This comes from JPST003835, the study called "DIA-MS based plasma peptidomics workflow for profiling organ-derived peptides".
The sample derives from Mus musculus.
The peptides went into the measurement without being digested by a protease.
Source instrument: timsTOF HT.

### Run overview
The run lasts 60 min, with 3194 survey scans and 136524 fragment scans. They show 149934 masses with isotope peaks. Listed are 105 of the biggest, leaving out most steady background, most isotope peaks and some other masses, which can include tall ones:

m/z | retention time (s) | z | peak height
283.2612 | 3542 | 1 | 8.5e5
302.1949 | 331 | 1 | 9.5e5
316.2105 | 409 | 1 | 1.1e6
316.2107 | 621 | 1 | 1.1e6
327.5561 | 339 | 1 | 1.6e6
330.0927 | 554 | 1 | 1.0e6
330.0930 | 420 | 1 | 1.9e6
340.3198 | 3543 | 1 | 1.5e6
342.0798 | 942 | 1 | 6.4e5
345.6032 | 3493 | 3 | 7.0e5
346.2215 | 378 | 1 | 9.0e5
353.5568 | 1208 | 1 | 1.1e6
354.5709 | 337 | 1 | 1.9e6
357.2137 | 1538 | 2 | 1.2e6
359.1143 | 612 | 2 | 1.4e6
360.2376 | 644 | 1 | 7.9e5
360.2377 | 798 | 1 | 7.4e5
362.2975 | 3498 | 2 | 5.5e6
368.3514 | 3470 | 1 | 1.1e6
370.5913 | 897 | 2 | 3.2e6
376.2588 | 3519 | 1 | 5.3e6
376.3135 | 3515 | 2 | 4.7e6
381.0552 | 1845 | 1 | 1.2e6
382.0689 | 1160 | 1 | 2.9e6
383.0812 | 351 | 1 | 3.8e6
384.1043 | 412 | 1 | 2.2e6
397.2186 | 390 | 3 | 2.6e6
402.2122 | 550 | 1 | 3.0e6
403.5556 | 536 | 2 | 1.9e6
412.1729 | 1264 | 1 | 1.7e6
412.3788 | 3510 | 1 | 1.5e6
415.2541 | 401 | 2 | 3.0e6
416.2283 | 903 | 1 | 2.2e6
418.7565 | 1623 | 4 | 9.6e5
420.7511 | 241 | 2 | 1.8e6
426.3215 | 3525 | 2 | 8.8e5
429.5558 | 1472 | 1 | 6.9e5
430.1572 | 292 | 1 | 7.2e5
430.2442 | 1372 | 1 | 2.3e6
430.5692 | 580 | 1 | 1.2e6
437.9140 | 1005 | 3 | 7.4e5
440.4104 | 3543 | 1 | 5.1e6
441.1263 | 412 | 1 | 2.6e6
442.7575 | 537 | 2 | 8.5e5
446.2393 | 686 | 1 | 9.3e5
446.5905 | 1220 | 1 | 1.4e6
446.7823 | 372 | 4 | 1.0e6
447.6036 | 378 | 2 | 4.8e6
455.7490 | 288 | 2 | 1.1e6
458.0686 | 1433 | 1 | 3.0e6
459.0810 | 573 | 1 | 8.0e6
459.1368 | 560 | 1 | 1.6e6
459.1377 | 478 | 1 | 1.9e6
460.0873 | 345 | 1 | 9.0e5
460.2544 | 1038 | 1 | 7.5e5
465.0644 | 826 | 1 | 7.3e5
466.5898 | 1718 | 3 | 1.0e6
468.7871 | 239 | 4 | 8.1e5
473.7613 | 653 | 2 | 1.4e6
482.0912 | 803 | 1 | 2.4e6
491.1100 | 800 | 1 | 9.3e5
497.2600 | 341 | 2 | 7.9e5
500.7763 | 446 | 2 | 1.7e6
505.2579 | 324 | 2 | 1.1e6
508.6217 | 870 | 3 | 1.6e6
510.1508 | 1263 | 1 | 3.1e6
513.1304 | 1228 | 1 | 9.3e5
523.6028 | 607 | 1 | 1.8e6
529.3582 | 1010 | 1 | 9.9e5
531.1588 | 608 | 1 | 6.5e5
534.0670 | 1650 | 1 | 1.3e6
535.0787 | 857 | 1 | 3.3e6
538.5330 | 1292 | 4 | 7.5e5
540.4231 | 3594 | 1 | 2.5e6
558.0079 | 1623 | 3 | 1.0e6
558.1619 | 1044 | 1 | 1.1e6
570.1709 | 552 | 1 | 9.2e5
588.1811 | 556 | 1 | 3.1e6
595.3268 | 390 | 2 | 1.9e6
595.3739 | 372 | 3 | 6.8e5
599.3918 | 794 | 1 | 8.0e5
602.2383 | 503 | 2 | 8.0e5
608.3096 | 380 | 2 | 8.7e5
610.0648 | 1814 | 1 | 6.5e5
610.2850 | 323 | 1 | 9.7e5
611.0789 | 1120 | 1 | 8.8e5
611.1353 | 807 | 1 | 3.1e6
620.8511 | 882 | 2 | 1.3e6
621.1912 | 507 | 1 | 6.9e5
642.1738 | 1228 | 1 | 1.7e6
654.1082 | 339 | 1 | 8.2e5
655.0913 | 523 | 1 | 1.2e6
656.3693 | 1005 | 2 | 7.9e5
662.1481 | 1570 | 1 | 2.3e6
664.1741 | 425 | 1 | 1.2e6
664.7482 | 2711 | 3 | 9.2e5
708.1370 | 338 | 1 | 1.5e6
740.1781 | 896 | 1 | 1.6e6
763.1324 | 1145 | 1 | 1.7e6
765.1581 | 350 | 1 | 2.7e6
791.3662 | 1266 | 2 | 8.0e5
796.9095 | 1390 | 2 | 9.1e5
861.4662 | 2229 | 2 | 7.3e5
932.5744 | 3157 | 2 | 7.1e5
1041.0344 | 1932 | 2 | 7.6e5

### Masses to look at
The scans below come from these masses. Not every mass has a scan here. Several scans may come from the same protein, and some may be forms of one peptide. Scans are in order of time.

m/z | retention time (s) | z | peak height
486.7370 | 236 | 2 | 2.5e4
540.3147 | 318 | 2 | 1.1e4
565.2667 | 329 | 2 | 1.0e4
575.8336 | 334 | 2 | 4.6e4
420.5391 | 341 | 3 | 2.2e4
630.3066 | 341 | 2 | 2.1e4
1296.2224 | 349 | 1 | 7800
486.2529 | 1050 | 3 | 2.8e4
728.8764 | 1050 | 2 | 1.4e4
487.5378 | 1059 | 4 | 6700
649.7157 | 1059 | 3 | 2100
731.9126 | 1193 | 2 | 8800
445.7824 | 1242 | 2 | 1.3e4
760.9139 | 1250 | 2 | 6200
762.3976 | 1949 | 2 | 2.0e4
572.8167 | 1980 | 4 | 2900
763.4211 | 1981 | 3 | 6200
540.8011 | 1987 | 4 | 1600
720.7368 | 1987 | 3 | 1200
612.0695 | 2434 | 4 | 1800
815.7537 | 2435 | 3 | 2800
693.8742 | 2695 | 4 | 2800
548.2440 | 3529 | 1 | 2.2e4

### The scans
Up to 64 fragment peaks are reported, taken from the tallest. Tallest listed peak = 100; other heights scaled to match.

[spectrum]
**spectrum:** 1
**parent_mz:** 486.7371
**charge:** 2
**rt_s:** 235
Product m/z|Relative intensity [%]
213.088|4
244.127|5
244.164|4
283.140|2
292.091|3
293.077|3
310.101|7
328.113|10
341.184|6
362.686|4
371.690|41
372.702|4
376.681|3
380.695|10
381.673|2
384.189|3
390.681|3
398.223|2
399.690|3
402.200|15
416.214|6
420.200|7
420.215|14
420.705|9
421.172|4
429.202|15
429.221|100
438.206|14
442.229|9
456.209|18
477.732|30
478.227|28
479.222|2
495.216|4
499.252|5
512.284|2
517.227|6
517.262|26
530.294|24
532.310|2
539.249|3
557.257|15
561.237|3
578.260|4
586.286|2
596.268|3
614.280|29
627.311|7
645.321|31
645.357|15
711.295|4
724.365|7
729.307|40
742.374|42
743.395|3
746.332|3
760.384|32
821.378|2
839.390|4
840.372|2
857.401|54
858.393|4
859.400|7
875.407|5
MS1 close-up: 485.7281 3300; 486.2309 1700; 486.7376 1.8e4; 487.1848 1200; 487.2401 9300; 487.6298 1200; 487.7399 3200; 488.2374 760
Top hit: DPDKTGDKP (prob. 99%)
Protein: Succinate dehydrogenase [ubiquinone] iron-sulfur subunit, mitochondrial (Sdhb, Q9CQA3)
Peak annotations: y2 = 244.164, y4 = 416.214, y5 = 517.262, y6 = 645.357, y7 = 760.384, y7²⁺ = 380.695, y8²⁺ = 429.221, b2 = 213.088, b3 = 328.113, b4 = 456.209, b5 = 557.257, b6 = 614.280, b7 = 729.307, b8 = 857.401, b8²⁺ = 429.202, y3-H2O = 341.184, y5-H2O = 499.252, y7-H2O = 742.374, y7-H2O²⁺ = 371.690, y8-H2O²⁺ = 420.215, y8-NH3²⁺ = 420.705, b3-H2O = 310.101, b5-H2O = 539.249, b6-H2O = 596.268, b7-H2O = 711.295, b8-H2O = 839.390, b8-NH3 = 840.372, b8-H2O²⁺ = 420.200, a6 = 586.286, precursor-H2O²⁺ = 477.732, precursor-NH3²⁺ = 478.227, internal DKTG = 402.200, internal PDKT = 442.229

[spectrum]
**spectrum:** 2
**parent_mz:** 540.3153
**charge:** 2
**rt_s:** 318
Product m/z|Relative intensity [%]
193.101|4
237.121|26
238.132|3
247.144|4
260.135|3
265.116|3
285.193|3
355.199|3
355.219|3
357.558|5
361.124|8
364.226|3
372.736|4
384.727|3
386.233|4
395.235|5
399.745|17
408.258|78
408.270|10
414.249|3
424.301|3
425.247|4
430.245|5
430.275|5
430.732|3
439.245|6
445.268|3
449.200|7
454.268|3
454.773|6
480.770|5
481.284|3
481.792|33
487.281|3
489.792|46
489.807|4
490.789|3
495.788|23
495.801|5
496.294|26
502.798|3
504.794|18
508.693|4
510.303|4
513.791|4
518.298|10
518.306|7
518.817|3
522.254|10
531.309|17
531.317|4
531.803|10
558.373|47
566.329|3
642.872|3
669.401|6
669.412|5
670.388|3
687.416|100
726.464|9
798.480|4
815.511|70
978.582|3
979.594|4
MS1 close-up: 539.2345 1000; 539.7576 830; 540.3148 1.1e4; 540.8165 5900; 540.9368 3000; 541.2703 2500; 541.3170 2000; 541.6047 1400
Top hit: TYKEKRALA (prob. 99%)
Protein: Succinate dehydrogenase [ubiquinone] iron-sulfur subunit, mitochondrial (Sdhb, Q9CQA3)
Peak annotations: y4 = 430.275, y5 = 558.373, y6 = 687.416, y7 = 815.511, y7²⁺ = 408.258, y8 = 978.582, y8²⁺ = 489.792, b2 = 265.116, b4 = 522.254, b7²⁺ = 439.245, b8²⁺ = 495.788, y6-H2O = 669.401, y6-NH3 = 670.388, y7-NH3 = 798.480, y7-NH3²⁺ = 399.745, y8-NH3²⁺ = 481.284, b7-H2O²⁺ = 430.245, b7-NH3²⁺ = 430.732, b8-NH3²⁺ = 487.281, a2 = 237.121, precursor-H2O²⁺ = 531.309, precursor-NH3²⁺ = 531.803, internal EKR = 414.249, b8²⁺ M+1 = 496.294

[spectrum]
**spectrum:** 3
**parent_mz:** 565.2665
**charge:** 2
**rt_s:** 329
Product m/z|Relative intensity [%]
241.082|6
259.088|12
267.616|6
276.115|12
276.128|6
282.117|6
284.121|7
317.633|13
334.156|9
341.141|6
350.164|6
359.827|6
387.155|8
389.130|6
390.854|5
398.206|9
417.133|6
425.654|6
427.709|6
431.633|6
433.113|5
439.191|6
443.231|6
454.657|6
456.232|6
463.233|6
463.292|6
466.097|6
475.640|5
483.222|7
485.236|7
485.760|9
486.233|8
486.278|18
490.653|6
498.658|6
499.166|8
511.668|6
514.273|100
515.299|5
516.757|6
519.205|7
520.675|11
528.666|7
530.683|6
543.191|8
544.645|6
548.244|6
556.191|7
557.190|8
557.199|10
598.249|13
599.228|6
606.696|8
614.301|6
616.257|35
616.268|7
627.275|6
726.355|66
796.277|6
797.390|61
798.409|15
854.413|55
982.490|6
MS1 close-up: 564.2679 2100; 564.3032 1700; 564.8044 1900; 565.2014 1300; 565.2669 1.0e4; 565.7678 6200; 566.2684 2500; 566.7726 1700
Top hit: RQTGAPDAGQE (prob. 95%)
Protein: T-complex protein 1 subunit gamma (Cct3, P80318)
Peak annotations: y2 = 276.115, y5 = 519.205, y6 = 616.257, b4 = 443.231, b5 = 514.273, b7 = 726.355, b8 = 797.390, b9 = 854.413, b9²⁺ = 427.709, y2-NH3 = 259.088, y4-NH3 = 387.155, y6-H2O = 598.249, y6-NH3 = 599.228, b10-NH3²⁺ = 483.222, a5 = 486.278

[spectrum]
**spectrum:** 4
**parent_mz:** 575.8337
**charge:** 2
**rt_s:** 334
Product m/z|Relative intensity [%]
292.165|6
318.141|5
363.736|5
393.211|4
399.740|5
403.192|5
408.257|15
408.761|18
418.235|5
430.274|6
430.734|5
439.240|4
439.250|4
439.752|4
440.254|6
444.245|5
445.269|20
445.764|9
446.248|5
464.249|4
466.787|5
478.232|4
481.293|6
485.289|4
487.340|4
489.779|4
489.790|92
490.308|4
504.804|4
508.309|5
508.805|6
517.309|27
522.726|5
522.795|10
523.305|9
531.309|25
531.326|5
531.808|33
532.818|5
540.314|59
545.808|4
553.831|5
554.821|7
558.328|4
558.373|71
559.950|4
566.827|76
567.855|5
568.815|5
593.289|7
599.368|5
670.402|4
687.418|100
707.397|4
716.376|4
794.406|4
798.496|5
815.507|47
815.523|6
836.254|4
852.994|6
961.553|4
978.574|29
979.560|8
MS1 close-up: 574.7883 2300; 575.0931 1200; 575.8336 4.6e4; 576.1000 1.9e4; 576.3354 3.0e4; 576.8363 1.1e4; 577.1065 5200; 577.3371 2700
Against scan 2, this peptide measures about 71.04 Da heavier. The peaks in common include that scan's y4, y5, y6, y7, y7²⁺, y8 and y8²⁺. Shifted by that mass, divided by the ion's charge: that scan's b4 to 593.289 (b5 here), b8²⁺ to 531.309 (b9²⁺ here).
Top hit: ATYKEKRALA (prob. 99%)
Protein: Succinate dehydrogenase [ubiquinone] iron-sulfur subunit, mitochondrial (Sdhb, Q9CQA3)
Peak annotations: y4 = 430.274, y5 = 558.373, y6 = 687.418, y7 = 815.507, y7²⁺ = 408.257, y8 = 978.574, y8²⁺ = 489.790, y9²⁺ = 540.314, b4 = 464.249, b5 = 593.289, b7²⁺ = 439.250, b9²⁺ = 531.309, y7-NH3 = 798.496, y7-NH3²⁺ = 399.740, y8-NH3 = 961.553, y9-NH3²⁺ = 531.808, b3-H2O = 318.141, b4-H2O = 446.248, b7-NH3²⁺ = 430.734, b9-NH3²⁺ = 522.795, precursor-H2O²⁺ = 566.827, internal YK = 292.165, internal TYK = 393.211, b7²⁺ M+1 = 439.752

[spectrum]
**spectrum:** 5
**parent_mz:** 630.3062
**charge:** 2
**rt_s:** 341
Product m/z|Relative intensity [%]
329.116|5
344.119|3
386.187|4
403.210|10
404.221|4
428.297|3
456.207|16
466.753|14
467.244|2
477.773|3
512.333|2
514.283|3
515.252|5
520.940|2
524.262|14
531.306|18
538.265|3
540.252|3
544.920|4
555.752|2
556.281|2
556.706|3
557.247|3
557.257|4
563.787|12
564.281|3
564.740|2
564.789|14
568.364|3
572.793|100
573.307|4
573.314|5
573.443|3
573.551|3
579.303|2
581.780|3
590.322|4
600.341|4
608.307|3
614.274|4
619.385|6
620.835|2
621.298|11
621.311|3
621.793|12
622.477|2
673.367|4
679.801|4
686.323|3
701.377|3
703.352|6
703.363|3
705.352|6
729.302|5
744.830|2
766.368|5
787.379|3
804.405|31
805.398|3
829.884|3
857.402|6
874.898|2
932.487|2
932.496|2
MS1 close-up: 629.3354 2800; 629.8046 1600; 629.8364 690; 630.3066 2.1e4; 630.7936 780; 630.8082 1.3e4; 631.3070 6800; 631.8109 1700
Against scan 1, this peptide measures about 287.14 Da heavier. The peaks in common include that scan's b4, b5, b6, b7 and b8. Shifted by that mass, divided by the ion's charge: that scan's y2 to 531.306 (y4 here), y4 to 703.352 (y6 here), y5 to 804.405 (y7 here), y6 to 932.496 (y8 here), y7²⁺ to 524.262 (y9²⁺ here).
Top hit: DPDKTGDKPRM (prob. 99%)
Protein: Succinate dehydrogenase [ubiquinone] iron-sulfur subunit, mitochondrial (Sdhb, Q9CQA3)
Peak annotations: y3 = 403.210, y4 = 531.306, y6 = 703.352, y7 = 804.405, y8 = 932.496, y8²⁺ = 466.753, y9²⁺ = 524.262, y10²⁺ = 572.793, b4 = 456.207, b5 = 557.257, b6 = 614.274, b7 = 729.302, b8 = 857.402, y3-NH3 = 386.187, y4-NH3 = 514.283, y6-NH3 = 686.323, y7-NH3 = 787.379, y9-H2O²⁺ = 515.252, y10-H2O²⁺ = 563.787, y10-NH3²⁺ = 564.281, precursor-H2O²⁺ = 621.298, precursor-NH3²⁺ = 621.793

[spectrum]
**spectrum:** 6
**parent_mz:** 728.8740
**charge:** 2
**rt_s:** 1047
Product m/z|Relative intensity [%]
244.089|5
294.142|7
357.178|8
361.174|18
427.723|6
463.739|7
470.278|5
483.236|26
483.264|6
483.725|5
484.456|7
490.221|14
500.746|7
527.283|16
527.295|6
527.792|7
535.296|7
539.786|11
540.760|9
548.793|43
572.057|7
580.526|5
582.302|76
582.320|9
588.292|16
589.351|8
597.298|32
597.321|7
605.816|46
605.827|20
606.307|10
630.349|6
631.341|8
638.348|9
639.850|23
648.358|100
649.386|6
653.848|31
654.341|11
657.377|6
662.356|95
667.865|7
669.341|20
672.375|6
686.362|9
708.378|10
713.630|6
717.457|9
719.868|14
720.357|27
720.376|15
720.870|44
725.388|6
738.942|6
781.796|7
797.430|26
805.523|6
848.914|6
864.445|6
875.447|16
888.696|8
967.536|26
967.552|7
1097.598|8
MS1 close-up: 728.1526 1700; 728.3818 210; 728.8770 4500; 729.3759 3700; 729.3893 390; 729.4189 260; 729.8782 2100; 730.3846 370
Top hit: RYYVSKGLENID (prob. 99%)
Protein: NADH dehydrogenase [ubiquinone] 1 alpha subcomplex subunit 1 (Ndufa1, O35683)
Peak annotations: y3 = 361.174, y8 = 875.447, b3 = 483.236, b4 = 582.302, b5 = 669.341, b6 = 797.430, b8 = 967.536, b9²⁺ = 548.793, b10²⁺ = 605.816, b11²⁺ = 662.356, b9-H2O²⁺ = 539.786, b10-NH3²⁺ = 597.298, b11-NH3²⁺ = 653.848, precursor-H2O²⁺ = 719.868, precursor-NH3²⁺ = 720.357, internal LEN = 357.178, precursor-H2O²⁺ M+1 = 720.376

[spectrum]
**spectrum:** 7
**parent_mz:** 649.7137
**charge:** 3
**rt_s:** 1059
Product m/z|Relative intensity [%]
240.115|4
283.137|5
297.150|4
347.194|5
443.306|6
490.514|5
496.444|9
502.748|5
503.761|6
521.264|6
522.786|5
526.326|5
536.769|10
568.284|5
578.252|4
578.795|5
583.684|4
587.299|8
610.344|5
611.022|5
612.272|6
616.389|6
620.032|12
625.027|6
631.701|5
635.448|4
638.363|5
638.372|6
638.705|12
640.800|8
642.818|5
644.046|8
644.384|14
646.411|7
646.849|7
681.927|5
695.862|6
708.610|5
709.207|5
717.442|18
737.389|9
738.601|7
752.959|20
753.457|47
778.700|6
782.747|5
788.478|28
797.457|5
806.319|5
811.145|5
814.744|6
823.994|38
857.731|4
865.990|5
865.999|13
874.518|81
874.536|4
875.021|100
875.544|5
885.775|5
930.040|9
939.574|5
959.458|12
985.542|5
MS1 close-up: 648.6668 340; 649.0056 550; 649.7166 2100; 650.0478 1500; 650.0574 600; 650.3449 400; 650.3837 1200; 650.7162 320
Top hit: AQTAAAAAPRIKKFAIYR (prob. 90%)
Protein: Succinate dehydrogenase [ubiquinone] iron-sulfur subunit, mitochondrial (Sdhb, Q9CQA3)
Peak annotations: y6 = 797.457, y10²⁺ = 646.411, y11²⁺ = 681.927, y12²⁺ = 717.442, y13²⁺ = 752.959, y14²⁺ = 788.478, y15²⁺ = 823.994, y16²⁺ = 874.518, y16-NH3²⁺ = 865.999, y17-NH3²⁺ = 930.040, b3-H2O = 283.137, precursor-NH3³⁺ = 644.046, precursor-NH3³⁺ M+1 = 644.384, y16²⁺ M+1 = 875.021

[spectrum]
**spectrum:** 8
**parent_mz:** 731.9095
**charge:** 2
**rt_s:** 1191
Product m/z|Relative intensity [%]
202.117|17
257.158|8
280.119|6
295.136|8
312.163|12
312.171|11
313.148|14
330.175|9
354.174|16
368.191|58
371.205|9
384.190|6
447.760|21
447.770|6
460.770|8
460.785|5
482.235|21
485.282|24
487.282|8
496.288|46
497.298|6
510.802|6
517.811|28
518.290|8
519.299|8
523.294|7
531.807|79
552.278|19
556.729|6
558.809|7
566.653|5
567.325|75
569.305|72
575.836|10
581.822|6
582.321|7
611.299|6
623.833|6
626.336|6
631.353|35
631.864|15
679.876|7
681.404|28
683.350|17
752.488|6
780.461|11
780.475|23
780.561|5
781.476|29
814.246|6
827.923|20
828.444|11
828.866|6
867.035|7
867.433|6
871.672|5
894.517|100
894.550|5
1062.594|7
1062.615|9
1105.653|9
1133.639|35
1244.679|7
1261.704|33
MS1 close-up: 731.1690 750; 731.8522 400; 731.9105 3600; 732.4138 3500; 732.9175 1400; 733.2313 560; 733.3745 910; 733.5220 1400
Top hit: SQRLPVVNPAAQPS-[Amidated] (prob. 99%)
Protein: Plasmalemma vesicle-associated protein (Plvap, Q91VC4)
Peak annotations: y2 = 202.117, y3 = 330.175, y6 = 569.305, y7 = 683.350, b4 = 485.282, b6 = 681.404, b7 = 780.475, b8 = 894.517, b8²⁺ = 447.760, b9²⁺ = 496.288, b10 = 1062.615, b10²⁺ = 531.807, b11 = 1133.639, b11²⁺ = 567.325, b12 = 1261.704, b12²⁺ = 631.353, b13²⁺ = 679.876, y3-H2O = 312.163, y3-NH3 = 313.148, y4-NH3 = 384.190, y6-NH3 = 552.278, b9-H2O²⁺ = 487.282, b10-NH3²⁺ = 523.294, b11-NH3²⁺ = 558.809, b12-NH3 = 1244.679, a11 = 1105.653, internal PAAQ = 368.191

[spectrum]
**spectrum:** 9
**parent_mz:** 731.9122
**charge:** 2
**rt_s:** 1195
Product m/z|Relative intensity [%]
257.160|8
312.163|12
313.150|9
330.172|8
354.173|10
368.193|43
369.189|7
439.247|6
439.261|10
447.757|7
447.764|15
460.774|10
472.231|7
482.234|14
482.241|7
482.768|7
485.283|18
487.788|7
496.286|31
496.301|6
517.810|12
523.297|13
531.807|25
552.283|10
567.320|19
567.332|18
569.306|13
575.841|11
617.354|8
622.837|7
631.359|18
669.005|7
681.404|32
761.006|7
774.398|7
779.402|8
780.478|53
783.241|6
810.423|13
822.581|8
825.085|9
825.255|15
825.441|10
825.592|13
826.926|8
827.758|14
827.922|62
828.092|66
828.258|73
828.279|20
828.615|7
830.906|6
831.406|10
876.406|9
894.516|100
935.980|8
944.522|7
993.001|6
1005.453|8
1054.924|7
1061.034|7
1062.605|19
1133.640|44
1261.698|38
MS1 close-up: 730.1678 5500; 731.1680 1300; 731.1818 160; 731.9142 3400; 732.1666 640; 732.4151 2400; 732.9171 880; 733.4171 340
Same precursor as scan 8 and at about the same time. Shared peaks include that scan's b10, b10²⁺, b11, b11²⁺, b12, b12²⁺, y3 and y6.
Top hit: SQRLPVVNPAAQPS-[Amidated] (prob. 99%)
Protein: Plasmalemma vesicle-associated protein (Plvap, Q91VC4)
Peak annotations: y3 = 330.172, y6 = 569.306, b4 = 485.283, b6 = 681.404, b7 = 780.478, b8 = 894.516, b8²⁺ = 447.764, b9²⁺ = 496.286, b10 = 1062.605, b10²⁺ = 531.807, b11 = 1133.640, b11²⁺ = 567.320, b12 = 1261.698, b12²⁺ = 631.359, y3-H2O = 312.163, y3-NH3 = 313.150, y6-NH3 = 552.283, b8-NH3²⁺ = 439.247, b10-NH3²⁺ = 523.297, b12-NH3²⁺ = 622.837, internal PAAQ = 368.193

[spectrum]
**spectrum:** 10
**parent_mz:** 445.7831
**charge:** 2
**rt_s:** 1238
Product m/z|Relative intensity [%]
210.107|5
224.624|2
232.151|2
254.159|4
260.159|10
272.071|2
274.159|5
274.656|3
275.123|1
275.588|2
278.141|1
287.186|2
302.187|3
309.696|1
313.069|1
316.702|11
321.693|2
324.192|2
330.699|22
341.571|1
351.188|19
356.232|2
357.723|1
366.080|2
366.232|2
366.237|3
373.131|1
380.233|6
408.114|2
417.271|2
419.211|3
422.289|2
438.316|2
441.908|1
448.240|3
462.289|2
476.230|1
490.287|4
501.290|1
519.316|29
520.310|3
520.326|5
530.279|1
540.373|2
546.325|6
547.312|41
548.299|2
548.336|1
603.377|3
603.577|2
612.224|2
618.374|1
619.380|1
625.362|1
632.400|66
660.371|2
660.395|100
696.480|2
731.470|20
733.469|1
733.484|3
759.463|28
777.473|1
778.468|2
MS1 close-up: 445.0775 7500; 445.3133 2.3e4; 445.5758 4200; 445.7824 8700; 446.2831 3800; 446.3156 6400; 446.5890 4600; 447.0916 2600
Top hit: GHRPVLVL (prob. 99%)
Protein: T-complex protein 1 subunit gamma (Cct3, P80318)
Peak annotations: y5 = 540.373, y6 = 696.480, y7²⁺ = 417.271, b3 = 351.188, b4 = 448.240, b4²⁺ = 224.624, b5 = 547.312, b5²⁺ = 274.159, b6 = 660.395, b6²⁺ = 330.699, b7 = 759.463, b7²⁺ = 380.233, b5-NH3 = 530.279, b6-H2O²⁺ = 321.693, a5 = 519.316, a6 = 632.400, a7 = 731.470, internal RP = 254.159, internal HRPV = 490.287

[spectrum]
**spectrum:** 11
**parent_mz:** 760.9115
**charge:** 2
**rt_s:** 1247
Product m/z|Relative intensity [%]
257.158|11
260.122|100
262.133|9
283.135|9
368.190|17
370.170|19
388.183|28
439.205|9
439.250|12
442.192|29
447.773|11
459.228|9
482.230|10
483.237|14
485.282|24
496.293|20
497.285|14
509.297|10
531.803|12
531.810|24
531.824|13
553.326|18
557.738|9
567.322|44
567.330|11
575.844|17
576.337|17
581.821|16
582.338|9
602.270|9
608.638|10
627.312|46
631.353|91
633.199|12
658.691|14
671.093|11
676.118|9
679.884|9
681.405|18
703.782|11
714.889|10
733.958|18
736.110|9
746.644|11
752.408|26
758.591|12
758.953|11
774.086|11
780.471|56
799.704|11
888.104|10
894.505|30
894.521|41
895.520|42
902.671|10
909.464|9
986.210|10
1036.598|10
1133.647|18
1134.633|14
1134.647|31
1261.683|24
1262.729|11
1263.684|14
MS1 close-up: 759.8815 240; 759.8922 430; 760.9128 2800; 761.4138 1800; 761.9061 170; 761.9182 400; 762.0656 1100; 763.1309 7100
Compared with scan 9, the neutral mass is about 58.00 Da heavier. Shared peaks include scan 9's b7, b8, b9²⁺, b10²⁺, b11, b11²⁺, b12 and b12²⁺. Moved by the same mass: scan 9's y6 to 627.312 (y7 here).
Top hit: SQRLPVVNPAAQPSG (prob. 99%)
Protein: Plasmalemma vesicle-associated protein (Plvap, Q91VC4)
Peak annotations: y3 = 260.122, y4 = 388.183, y5 = 459.228, y7 = 627.312, b4 = 485.282, b5 = 582.338, b6 = 681.405, b7 = 780.471, b8 = 894.521, b9²⁺ = 496.293, b10²⁺ = 531.803, b11 = 1133.647, b11²⁺ = 567.322, b12 = 1261.683, b12²⁺ = 631.353, b13²⁺ = 679.884, y4-H2O = 370.170, y5-NH3 = 442.192, b8-NH3²⁺ = 439.250, b14-NH3²⁺ = 714.889, precursor-NH3²⁺ = 752.408, internal PAAQ = 368.190, b8 M+1 = 895.520

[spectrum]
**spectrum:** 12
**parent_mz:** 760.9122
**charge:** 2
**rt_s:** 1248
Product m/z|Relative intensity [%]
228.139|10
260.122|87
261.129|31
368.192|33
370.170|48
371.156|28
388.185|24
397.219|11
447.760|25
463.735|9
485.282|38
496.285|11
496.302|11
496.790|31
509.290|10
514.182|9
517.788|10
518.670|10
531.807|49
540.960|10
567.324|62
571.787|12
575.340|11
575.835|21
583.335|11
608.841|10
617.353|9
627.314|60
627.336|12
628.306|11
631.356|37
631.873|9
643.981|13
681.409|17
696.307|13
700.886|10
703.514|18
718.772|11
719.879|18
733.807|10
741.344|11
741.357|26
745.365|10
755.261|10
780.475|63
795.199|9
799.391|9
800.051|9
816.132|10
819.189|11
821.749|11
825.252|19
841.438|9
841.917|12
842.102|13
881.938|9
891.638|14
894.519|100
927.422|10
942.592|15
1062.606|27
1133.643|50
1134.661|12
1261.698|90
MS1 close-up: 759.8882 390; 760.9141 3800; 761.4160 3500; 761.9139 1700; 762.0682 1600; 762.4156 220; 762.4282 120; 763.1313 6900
The same precursor as scan 11 and at about the same time. Shared peaks include scan 11's b10²⁺, b11, b11²⁺, b12, b12²⁺, y3, y4 and y7.
Top hit: SQRLPVVNPAAQPSG (prob. 99%)
Protein: Plasmalemma vesicle-associated protein (Plvap, Q91VC4)
Peak annotations: y3 = 260.122, y4 = 388.185, y7 = 627.314, y8 = 741.357, b4 = 485.282, b6 = 681.409, b7 = 780.475, b8 = 894.519, b8²⁺ = 447.760, b9²⁺ = 496.285, b10 = 1062.606, b10²⁺ = 531.807, b11 = 1133.643, b11²⁺ = 567.324, b12 = 1261.698, b12²⁺ = 631.356, y4-H2O = 370.170, y4-NH3 = 371.156, internal PAAQ = 368.192

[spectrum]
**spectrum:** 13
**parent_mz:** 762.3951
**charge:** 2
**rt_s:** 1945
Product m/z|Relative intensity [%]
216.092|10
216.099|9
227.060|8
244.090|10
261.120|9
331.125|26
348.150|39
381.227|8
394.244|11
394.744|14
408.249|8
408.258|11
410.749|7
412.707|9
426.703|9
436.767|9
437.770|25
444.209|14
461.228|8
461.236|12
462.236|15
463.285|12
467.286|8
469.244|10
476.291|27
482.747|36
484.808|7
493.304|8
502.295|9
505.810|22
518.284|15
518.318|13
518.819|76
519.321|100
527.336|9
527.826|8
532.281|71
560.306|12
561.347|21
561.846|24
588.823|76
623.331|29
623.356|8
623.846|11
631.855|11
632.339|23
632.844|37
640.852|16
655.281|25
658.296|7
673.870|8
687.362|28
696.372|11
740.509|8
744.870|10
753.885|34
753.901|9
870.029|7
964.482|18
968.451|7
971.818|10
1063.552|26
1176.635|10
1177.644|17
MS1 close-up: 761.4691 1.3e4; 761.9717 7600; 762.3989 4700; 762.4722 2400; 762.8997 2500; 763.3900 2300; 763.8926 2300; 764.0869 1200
Top hit: [Acetyl]-MMGHRPVLVLSQN (prob. 99%)
Protein: T-complex protein 1 subunit gamma (Cct3, P80318)
Peak annotations: y2 = 261.120, y3 = 348.150, y4 = 461.236, y5 = 560.306, b5 = 655.281, b8 = 964.482, b8²⁺ = 482.747, b9 = 1063.552, b9²⁺ = 532.281, b10 = 1176.635, b10²⁺ = 588.823, b11²⁺ = 632.339, b12²⁺ = 696.372, y2-NH3 = 244.090, y3-NH3 = 331.125, y4-NH3 = 444.209, b11-H2O²⁺ = 623.331, b12-H2O²⁺ = 687.362, precursor-NH3²⁺ = 753.885, internal SQ = 216.099

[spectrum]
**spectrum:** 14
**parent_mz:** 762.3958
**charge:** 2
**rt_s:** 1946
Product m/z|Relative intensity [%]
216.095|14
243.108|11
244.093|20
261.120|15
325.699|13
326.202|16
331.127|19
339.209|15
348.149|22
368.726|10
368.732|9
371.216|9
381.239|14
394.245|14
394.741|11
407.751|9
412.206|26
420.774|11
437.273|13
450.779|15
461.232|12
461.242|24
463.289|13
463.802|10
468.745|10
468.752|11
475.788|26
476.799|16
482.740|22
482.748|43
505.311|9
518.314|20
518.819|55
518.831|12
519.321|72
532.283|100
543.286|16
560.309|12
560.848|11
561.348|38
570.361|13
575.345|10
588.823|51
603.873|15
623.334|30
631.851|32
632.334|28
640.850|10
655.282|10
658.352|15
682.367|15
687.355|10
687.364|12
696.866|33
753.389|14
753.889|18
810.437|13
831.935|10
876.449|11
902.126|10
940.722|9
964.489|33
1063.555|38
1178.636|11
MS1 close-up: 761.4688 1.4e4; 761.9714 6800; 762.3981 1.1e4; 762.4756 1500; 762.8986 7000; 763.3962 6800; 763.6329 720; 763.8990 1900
Same precursor as scan 13 and at about the same time. Recurring here: scan 13's b9, b9²⁺, b10²⁺, b11²⁺, y2, y3, y4 and y5.
Top hit: [Acetyl]-MMGHRPVLVLSQN (prob. 90%)
Protein: T-complex protein 1 subunit gamma (Cct3, P80318)
Peak annotations: y2 = 261.120, y3 = 348.149, y4 = 461.232, y5 = 560.309, b5 = 655.282, b8 = 964.489, b8²⁺ = 482.748, b9 = 1063.555, b9²⁺ = 532.283, b10²⁺ = 588.823, b11²⁺ = 632.334, y2-H2O = 243.108, y2-NH3 = 244.093, y3-NH3 = 331.127, y5-NH3 = 543.286, b11-H2O²⁺ = 623.334, b12-H2O²⁺ = 687.364, precursor-H2O²⁺ = 753.389, precursor-NH3²⁺ = 753.889

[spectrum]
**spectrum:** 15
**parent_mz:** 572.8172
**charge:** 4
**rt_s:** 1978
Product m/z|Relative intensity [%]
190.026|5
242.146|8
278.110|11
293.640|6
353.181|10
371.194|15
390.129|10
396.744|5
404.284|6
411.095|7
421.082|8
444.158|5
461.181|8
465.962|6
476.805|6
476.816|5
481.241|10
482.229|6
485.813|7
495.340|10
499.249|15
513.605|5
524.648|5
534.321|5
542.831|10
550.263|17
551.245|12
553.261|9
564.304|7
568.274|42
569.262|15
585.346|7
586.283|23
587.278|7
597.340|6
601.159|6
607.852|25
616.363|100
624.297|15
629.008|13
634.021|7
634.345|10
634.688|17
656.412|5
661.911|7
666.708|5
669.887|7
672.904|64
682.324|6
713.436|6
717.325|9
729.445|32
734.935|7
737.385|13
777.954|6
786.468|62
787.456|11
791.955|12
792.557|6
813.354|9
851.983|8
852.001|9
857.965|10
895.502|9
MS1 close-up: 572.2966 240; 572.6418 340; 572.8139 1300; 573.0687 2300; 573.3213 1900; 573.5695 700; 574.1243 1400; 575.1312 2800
Top hit: QELQSMNIIPRLKLAKYNE (prob. 99%)
Protein: DNA-directed RNA polymerase III subunit RPC2 (Polr3b, P59470)
Peak annotations: y4 = 553.261, y5 = 624.297, y6 = 737.385, y10²⁺ = 616.363, y11²⁺ = 672.904, y12²⁺ = 729.445, y13²⁺ = 786.468, y13³⁺ = 524.648, y14²⁺ = 851.983, y15²⁺ = 895.502, y15³⁺ = 597.340, b3 = 371.194, b4 = 499.249, b5 = 586.283, b6 = 717.325, y10-NH3²⁺ = 607.852, y13-NH3²⁺ = 777.954, b3-H2O = 353.181, b4-H2O = 481.241, b4-NH3 = 482.229, b5-H2O = 568.274, b5-NH3 = 569.262, b7-H2O = 813.354, internal QSMN = 461.181, internal PRLK = 495.340

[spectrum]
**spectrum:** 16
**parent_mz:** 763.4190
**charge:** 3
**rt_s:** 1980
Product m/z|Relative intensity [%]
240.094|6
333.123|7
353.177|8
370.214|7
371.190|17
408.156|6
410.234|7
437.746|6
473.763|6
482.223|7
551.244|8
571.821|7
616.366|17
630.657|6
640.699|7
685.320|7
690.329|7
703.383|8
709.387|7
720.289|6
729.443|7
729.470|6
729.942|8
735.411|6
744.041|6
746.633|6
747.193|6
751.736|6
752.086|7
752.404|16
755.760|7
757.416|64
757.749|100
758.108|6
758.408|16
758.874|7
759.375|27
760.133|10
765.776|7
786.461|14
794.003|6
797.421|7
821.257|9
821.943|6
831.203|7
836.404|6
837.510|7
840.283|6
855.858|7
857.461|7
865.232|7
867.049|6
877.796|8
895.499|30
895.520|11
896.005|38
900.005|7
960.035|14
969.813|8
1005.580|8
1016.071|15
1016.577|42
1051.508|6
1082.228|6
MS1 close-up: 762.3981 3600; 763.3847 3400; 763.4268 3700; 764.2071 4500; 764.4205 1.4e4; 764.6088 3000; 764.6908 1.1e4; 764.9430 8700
Same neutral mass as scan 15, in a different charge state and at about the same time. The peaks in common include that scan's b3, y10²⁺, y12²⁺, y13²⁺ and y15²⁺.
Top hit: QELQSMNIIPRLKLAKYNE (prob. 90%)
Protein: DNA-directed RNA polymerase III subunit RPC2 (Polr3b, P59470)
Peak annotations: y10²⁺ = 616.366, y12²⁺ = 729.443, y13²⁺ = 786.461, y15²⁺ = 895.499, y17²⁺ = 1016.071, b3 = 371.190, b2-H2O = 240.094, b3-H2O = 353.177, b4-NH3 = 482.223, b12-H2O²⁺ = 703.383, precursor-H2O³⁺ = 757.416, precursor-NH3³⁺ = 757.749, internal SMN = 333.123, y12²⁺ M+1 = 729.942, y15²⁺ M+1 = 896.005

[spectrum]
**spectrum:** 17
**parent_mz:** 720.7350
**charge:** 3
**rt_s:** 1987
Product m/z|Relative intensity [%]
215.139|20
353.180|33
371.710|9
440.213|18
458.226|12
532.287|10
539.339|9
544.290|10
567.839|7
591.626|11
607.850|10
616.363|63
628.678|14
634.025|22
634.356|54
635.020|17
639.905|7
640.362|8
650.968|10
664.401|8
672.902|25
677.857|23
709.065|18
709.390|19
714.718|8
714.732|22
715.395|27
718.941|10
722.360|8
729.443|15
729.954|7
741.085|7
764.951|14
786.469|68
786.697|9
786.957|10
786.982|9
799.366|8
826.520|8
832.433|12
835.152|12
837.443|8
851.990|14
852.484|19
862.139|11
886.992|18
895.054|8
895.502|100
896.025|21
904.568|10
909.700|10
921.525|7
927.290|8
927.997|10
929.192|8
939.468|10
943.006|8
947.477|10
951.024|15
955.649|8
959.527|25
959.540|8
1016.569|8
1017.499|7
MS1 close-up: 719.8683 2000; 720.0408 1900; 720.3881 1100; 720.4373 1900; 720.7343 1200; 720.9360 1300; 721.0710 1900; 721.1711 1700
Compared with scan 16, the neutral mass is about 128.05 Da lighter. The peaks in common include that scan's y10²⁺, y12²⁺, y13²⁺ and y15²⁺.
Top hit: ELQSMNIIPRLKLAKYNE (prob. 90%)
Protein: DNA-directed RNA polymerase III subunit RPC2 (Polr3b, P59470)
Peak annotations: y9²⁺ = 567.839, y10²⁺ = 616.363, y11²⁺ = 672.902, y12²⁺ = 729.443, y13²⁺ = 786.469, y14²⁺ = 851.990, y15²⁺ = 895.502, y16²⁺ = 959.527, b4 = 458.226, y10-NH3²⁺ = 607.850, y11-NH3²⁺ = 664.401, y15-NH3²⁺ = 886.992, y16-NH3²⁺ = 951.024, b3-H2O = 353.180, b4-H2O = 440.213, b7-NH3 = 799.366, a2 = 215.139, precursor-H2O³⁺ = 714.732, y14²⁺ M+1 = 852.484

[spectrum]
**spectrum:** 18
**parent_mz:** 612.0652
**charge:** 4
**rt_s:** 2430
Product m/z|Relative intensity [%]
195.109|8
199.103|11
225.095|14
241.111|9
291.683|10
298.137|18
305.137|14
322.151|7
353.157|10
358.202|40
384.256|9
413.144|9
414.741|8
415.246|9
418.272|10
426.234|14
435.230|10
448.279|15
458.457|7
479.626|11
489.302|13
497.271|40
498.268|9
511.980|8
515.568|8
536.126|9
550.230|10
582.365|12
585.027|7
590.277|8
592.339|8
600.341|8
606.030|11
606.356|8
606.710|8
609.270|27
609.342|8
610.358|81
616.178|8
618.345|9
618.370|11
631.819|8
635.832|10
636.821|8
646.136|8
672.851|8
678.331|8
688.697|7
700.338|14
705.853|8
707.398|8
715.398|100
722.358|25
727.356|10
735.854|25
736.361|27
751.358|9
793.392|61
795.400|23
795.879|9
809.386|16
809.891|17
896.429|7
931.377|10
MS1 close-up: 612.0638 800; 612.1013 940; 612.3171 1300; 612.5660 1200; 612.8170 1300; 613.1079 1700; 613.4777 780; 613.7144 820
Top hit: HSQQQLAKYWEAFLPEAKAIS (prob. 90%)
Protein: Sorting nexin-1 (Snx1, Q9WV80)
Peak annotations: y4 = 418.272, y5 = 489.302, y6 = 618.345, y7 = 715.398, y7²⁺ = 358.202, y8²⁺ = 414.741, b2 = 225.095, b3 = 353.157, b4²⁺ = 241.111, b5 = 609.270, b5²⁺ = 305.137, b6 = 722.358, b7 = 793.392, b10²⁺ = 635.832, b11²⁺ = 700.338, b12²⁺ = 735.854, b13²⁺ = 809.386, y6-H2O = 600.341, y12-NH3²⁺ = 672.851, b12-NH3²⁺ = 727.356, internal PEA = 298.137, internal AKAI = 384.256, internal PEAK = 426.234, internal PEAKA = 497.271, internal QQQL = 498.268, internal YWEA = 550.230, internal PEAKAI = 610.358, b12²⁺ M+1 = 736.361, b13²⁺ M+1 = 809.891

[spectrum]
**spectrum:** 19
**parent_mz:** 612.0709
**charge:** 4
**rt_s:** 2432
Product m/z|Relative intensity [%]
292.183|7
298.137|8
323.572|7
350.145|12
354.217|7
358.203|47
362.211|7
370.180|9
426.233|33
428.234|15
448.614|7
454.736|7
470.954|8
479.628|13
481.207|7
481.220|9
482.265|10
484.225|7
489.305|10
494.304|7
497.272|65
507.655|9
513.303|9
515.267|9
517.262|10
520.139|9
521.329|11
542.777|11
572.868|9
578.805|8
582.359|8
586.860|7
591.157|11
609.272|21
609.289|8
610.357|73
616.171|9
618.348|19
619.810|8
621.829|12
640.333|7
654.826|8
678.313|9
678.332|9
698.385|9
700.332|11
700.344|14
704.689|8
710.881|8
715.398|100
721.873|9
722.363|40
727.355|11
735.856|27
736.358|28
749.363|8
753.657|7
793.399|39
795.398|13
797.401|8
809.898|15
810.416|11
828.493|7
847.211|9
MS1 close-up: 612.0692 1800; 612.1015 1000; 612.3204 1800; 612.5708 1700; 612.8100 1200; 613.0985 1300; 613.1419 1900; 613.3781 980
Same precursor as scan 18 and at about the same time. Shared peaks include that scan's b6, b7, b11²⁺, b12²⁺, y5, y6, y7 and y7²⁺.
Top hit: HSQQQLAKYWEAFLPEAKAIS (prob. 99%)
Protein: Sorting nexin-1 (Snx1, Q9WV80)
Peak annotations: y5 = 489.305, y6 = 618.348, y7 = 715.398, y7²⁺ = 358.203, y8 = 828.493, y18³⁺ = 698.385, b4 = 481.220, b5 = 609.272, b6 = 722.363, b7 = 793.399, b9²⁺ = 542.777, b11²⁺ = 700.344, b12²⁺ = 735.856, b12-NH3²⁺ = 727.355, internal PEAK = 426.233, internal PEAKA = 497.272, internal PEAKAI = 610.357, b12²⁺ M+1 = 736.358

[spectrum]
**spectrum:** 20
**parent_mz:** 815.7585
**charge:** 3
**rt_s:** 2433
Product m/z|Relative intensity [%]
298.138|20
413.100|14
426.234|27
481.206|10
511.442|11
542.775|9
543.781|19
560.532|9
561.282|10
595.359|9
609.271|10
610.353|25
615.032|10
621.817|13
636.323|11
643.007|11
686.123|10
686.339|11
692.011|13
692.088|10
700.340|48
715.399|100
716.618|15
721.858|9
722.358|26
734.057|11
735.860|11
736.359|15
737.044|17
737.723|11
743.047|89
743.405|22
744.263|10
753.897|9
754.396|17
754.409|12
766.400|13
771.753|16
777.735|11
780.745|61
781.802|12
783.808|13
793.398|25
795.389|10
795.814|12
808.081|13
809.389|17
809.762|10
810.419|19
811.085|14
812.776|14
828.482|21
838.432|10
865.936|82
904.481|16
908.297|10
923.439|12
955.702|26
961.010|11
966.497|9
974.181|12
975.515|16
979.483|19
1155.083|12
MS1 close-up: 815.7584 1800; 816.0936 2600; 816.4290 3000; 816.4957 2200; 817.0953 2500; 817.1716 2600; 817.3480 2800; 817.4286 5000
Same neutral mass as scan 19, in a different charge state and at about the same time. Shared peaks include scan 19's b5, b6, b7, b9²⁺, b11²⁺, b12²⁺, y7 and y8.
Top hit: HSQQQLAKYWEAFLPEAKAIS (prob. 90%)
Protein: Sorting nexin-1 (Snx1, Q9WV80)
Peak annotations: y7 = 715.399, y8 = 828.482, b5 = 609.271, b6 = 722.358, b7 = 793.398, b9²⁺ = 542.775, b11²⁺ = 700.340, b12²⁺ = 735.860, b13²⁺ = 809.389, b14²⁺ = 865.936, precursor-H2O³⁺ = 809.762, internal PEA = 298.138, internal PEAK = 426.234, internal PEAKAI = 610.353, b12²⁺ M+1 = 736.359

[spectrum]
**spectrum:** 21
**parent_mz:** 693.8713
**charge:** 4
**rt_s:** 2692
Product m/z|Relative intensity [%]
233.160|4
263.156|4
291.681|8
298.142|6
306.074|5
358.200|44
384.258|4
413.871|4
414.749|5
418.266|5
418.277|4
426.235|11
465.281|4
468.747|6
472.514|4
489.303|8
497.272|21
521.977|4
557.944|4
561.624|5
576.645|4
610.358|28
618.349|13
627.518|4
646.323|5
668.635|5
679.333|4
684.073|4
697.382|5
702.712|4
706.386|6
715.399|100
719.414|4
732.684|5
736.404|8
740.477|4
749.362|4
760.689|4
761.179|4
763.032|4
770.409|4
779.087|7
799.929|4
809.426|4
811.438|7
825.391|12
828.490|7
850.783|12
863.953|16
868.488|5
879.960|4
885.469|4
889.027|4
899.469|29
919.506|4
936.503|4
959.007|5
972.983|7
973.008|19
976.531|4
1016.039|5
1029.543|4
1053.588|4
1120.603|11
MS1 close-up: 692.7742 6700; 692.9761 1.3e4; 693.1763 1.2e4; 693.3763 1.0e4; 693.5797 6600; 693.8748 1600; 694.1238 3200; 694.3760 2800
Compared with scan 19, this peptide measures about 327.20 Da heavier. The peaks in common include that scan's y5, y6, y7, y7²⁺ and y8. Shifted by that mass, divided by the ion's charge: that scan's b7 to 1120.603 (b10 here), b9²⁺ to 706.386 (b12²⁺ here), b11²⁺ to 863.953 (b14²⁺ here), b12²⁺ to 899.469 (b15²⁺ here).
Top hit: TLLHSQQQLAKYWEAFLPEAKAIS (prob. 90%)
Protein: Sorting nexin-1 (Snx1, Q9WV80)
Peak annotations: y4 = 418.266, y5 = 489.303, y6 = 618.349, y7 = 715.399, y7²⁺ = 358.200, y8 = 828.490, y8²⁺ = 414.749, b4 = 465.281, b8 = 936.503, b8²⁺ = 468.747, b10 = 1120.603, b12²⁺ = 706.386, b14²⁺ = 863.953, b15²⁺ = 899.469, b16²⁺ = 973.008, b17²⁺ = 1029.543, y7-H2O = 697.382, internal PEA = 298.142, internal AKAI = 384.258, internal PEAK = 426.235, internal PEAKA = 497.272, internal PEAKAI = 610.358

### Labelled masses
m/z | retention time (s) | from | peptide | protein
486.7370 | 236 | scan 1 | DPDKTGDKP | Sdhb
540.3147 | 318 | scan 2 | TYKEKRALA | Sdhb
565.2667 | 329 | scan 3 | RQTGAPDAGQE | Cct3
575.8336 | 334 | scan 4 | ATYKEKRALA | Sdhb
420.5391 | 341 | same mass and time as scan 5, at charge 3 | DPDKTGDKPRM | Sdhb
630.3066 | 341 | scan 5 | DPDKTGDKPRM | Sdhb
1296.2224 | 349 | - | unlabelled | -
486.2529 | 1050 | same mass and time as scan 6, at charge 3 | RYYVSKGLENID | Ndufa1
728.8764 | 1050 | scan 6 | RYYVSKGLENID | Ndufa1
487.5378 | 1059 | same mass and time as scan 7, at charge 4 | AQTAAAAAPRIKKFAIYR | Sdhb
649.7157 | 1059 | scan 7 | AQTAAAAAPRIKKFAIYR | Sdhb
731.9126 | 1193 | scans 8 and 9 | SQRLPVVNPAAQPS-[Amidated] | Plvap
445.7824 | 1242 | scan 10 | GHRPVLVL | Cct3
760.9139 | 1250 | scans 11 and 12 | SQRLPVVNPAAQPSG | Plvap
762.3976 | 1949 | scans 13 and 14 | [Acetyl]-MMGHRPVLVLSQN | Cct3
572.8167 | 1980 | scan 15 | QELQSMNIIPRLKLAKYNE | Polr3b
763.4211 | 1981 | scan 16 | QELQSMNIIPRLKLAKYNE | Polr3b
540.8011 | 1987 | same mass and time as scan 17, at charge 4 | ELQSMNIIPRLKLAKYNE | Polr3b
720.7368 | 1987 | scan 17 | ELQSMNIIPRLKLAKYNE | Polr3b
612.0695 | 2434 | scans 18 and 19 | HSQQQLAKYWEAFLPEAKAIS | Snx1
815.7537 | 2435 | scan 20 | HSQQQLAKYWEAFLPEAKAIS | Snx1
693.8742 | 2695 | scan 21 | TLLHSQQQLAKYWEAFLPEAKAIS | Snx1
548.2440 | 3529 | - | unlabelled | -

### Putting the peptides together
- Scans 1, 2, 4, 5 and 7: 5 peptides of Succinate dehydrogenase [ubiquinone] iron-sulfur subunit, mitochondrial (Sdhb, Q9CQA3). These scans cover residues 31-48, 50-60 and 273-282 of its 282 residues.
- Scans 3, 10, 13 and 14: 3 peptides of T-complex protein 1 subunit gamma (Cct3, P80318). These scans cover residues 1-13 and 535-545 of its 545 residues.
- Scans 8, 9, 11 and 12: 2 peptides of Plasmalemma vesicle-associated protein (Plvap, Q91VC4). These scans cover residues 424-438 of its 438 residues.
- Scans 15, 16 and 17: 2 peptides of DNA-directed RNA polymerase III subunit RPC2 (Polr3b, P59470). These scans cover residues 1115-1133 of its 1133 residues.
- Scans 18, 19, 20 and 21: 2 peptides of Sorting nexin-1 (Snx1, Q9WV80). These scans cover residues 499-522 of its 522 residues.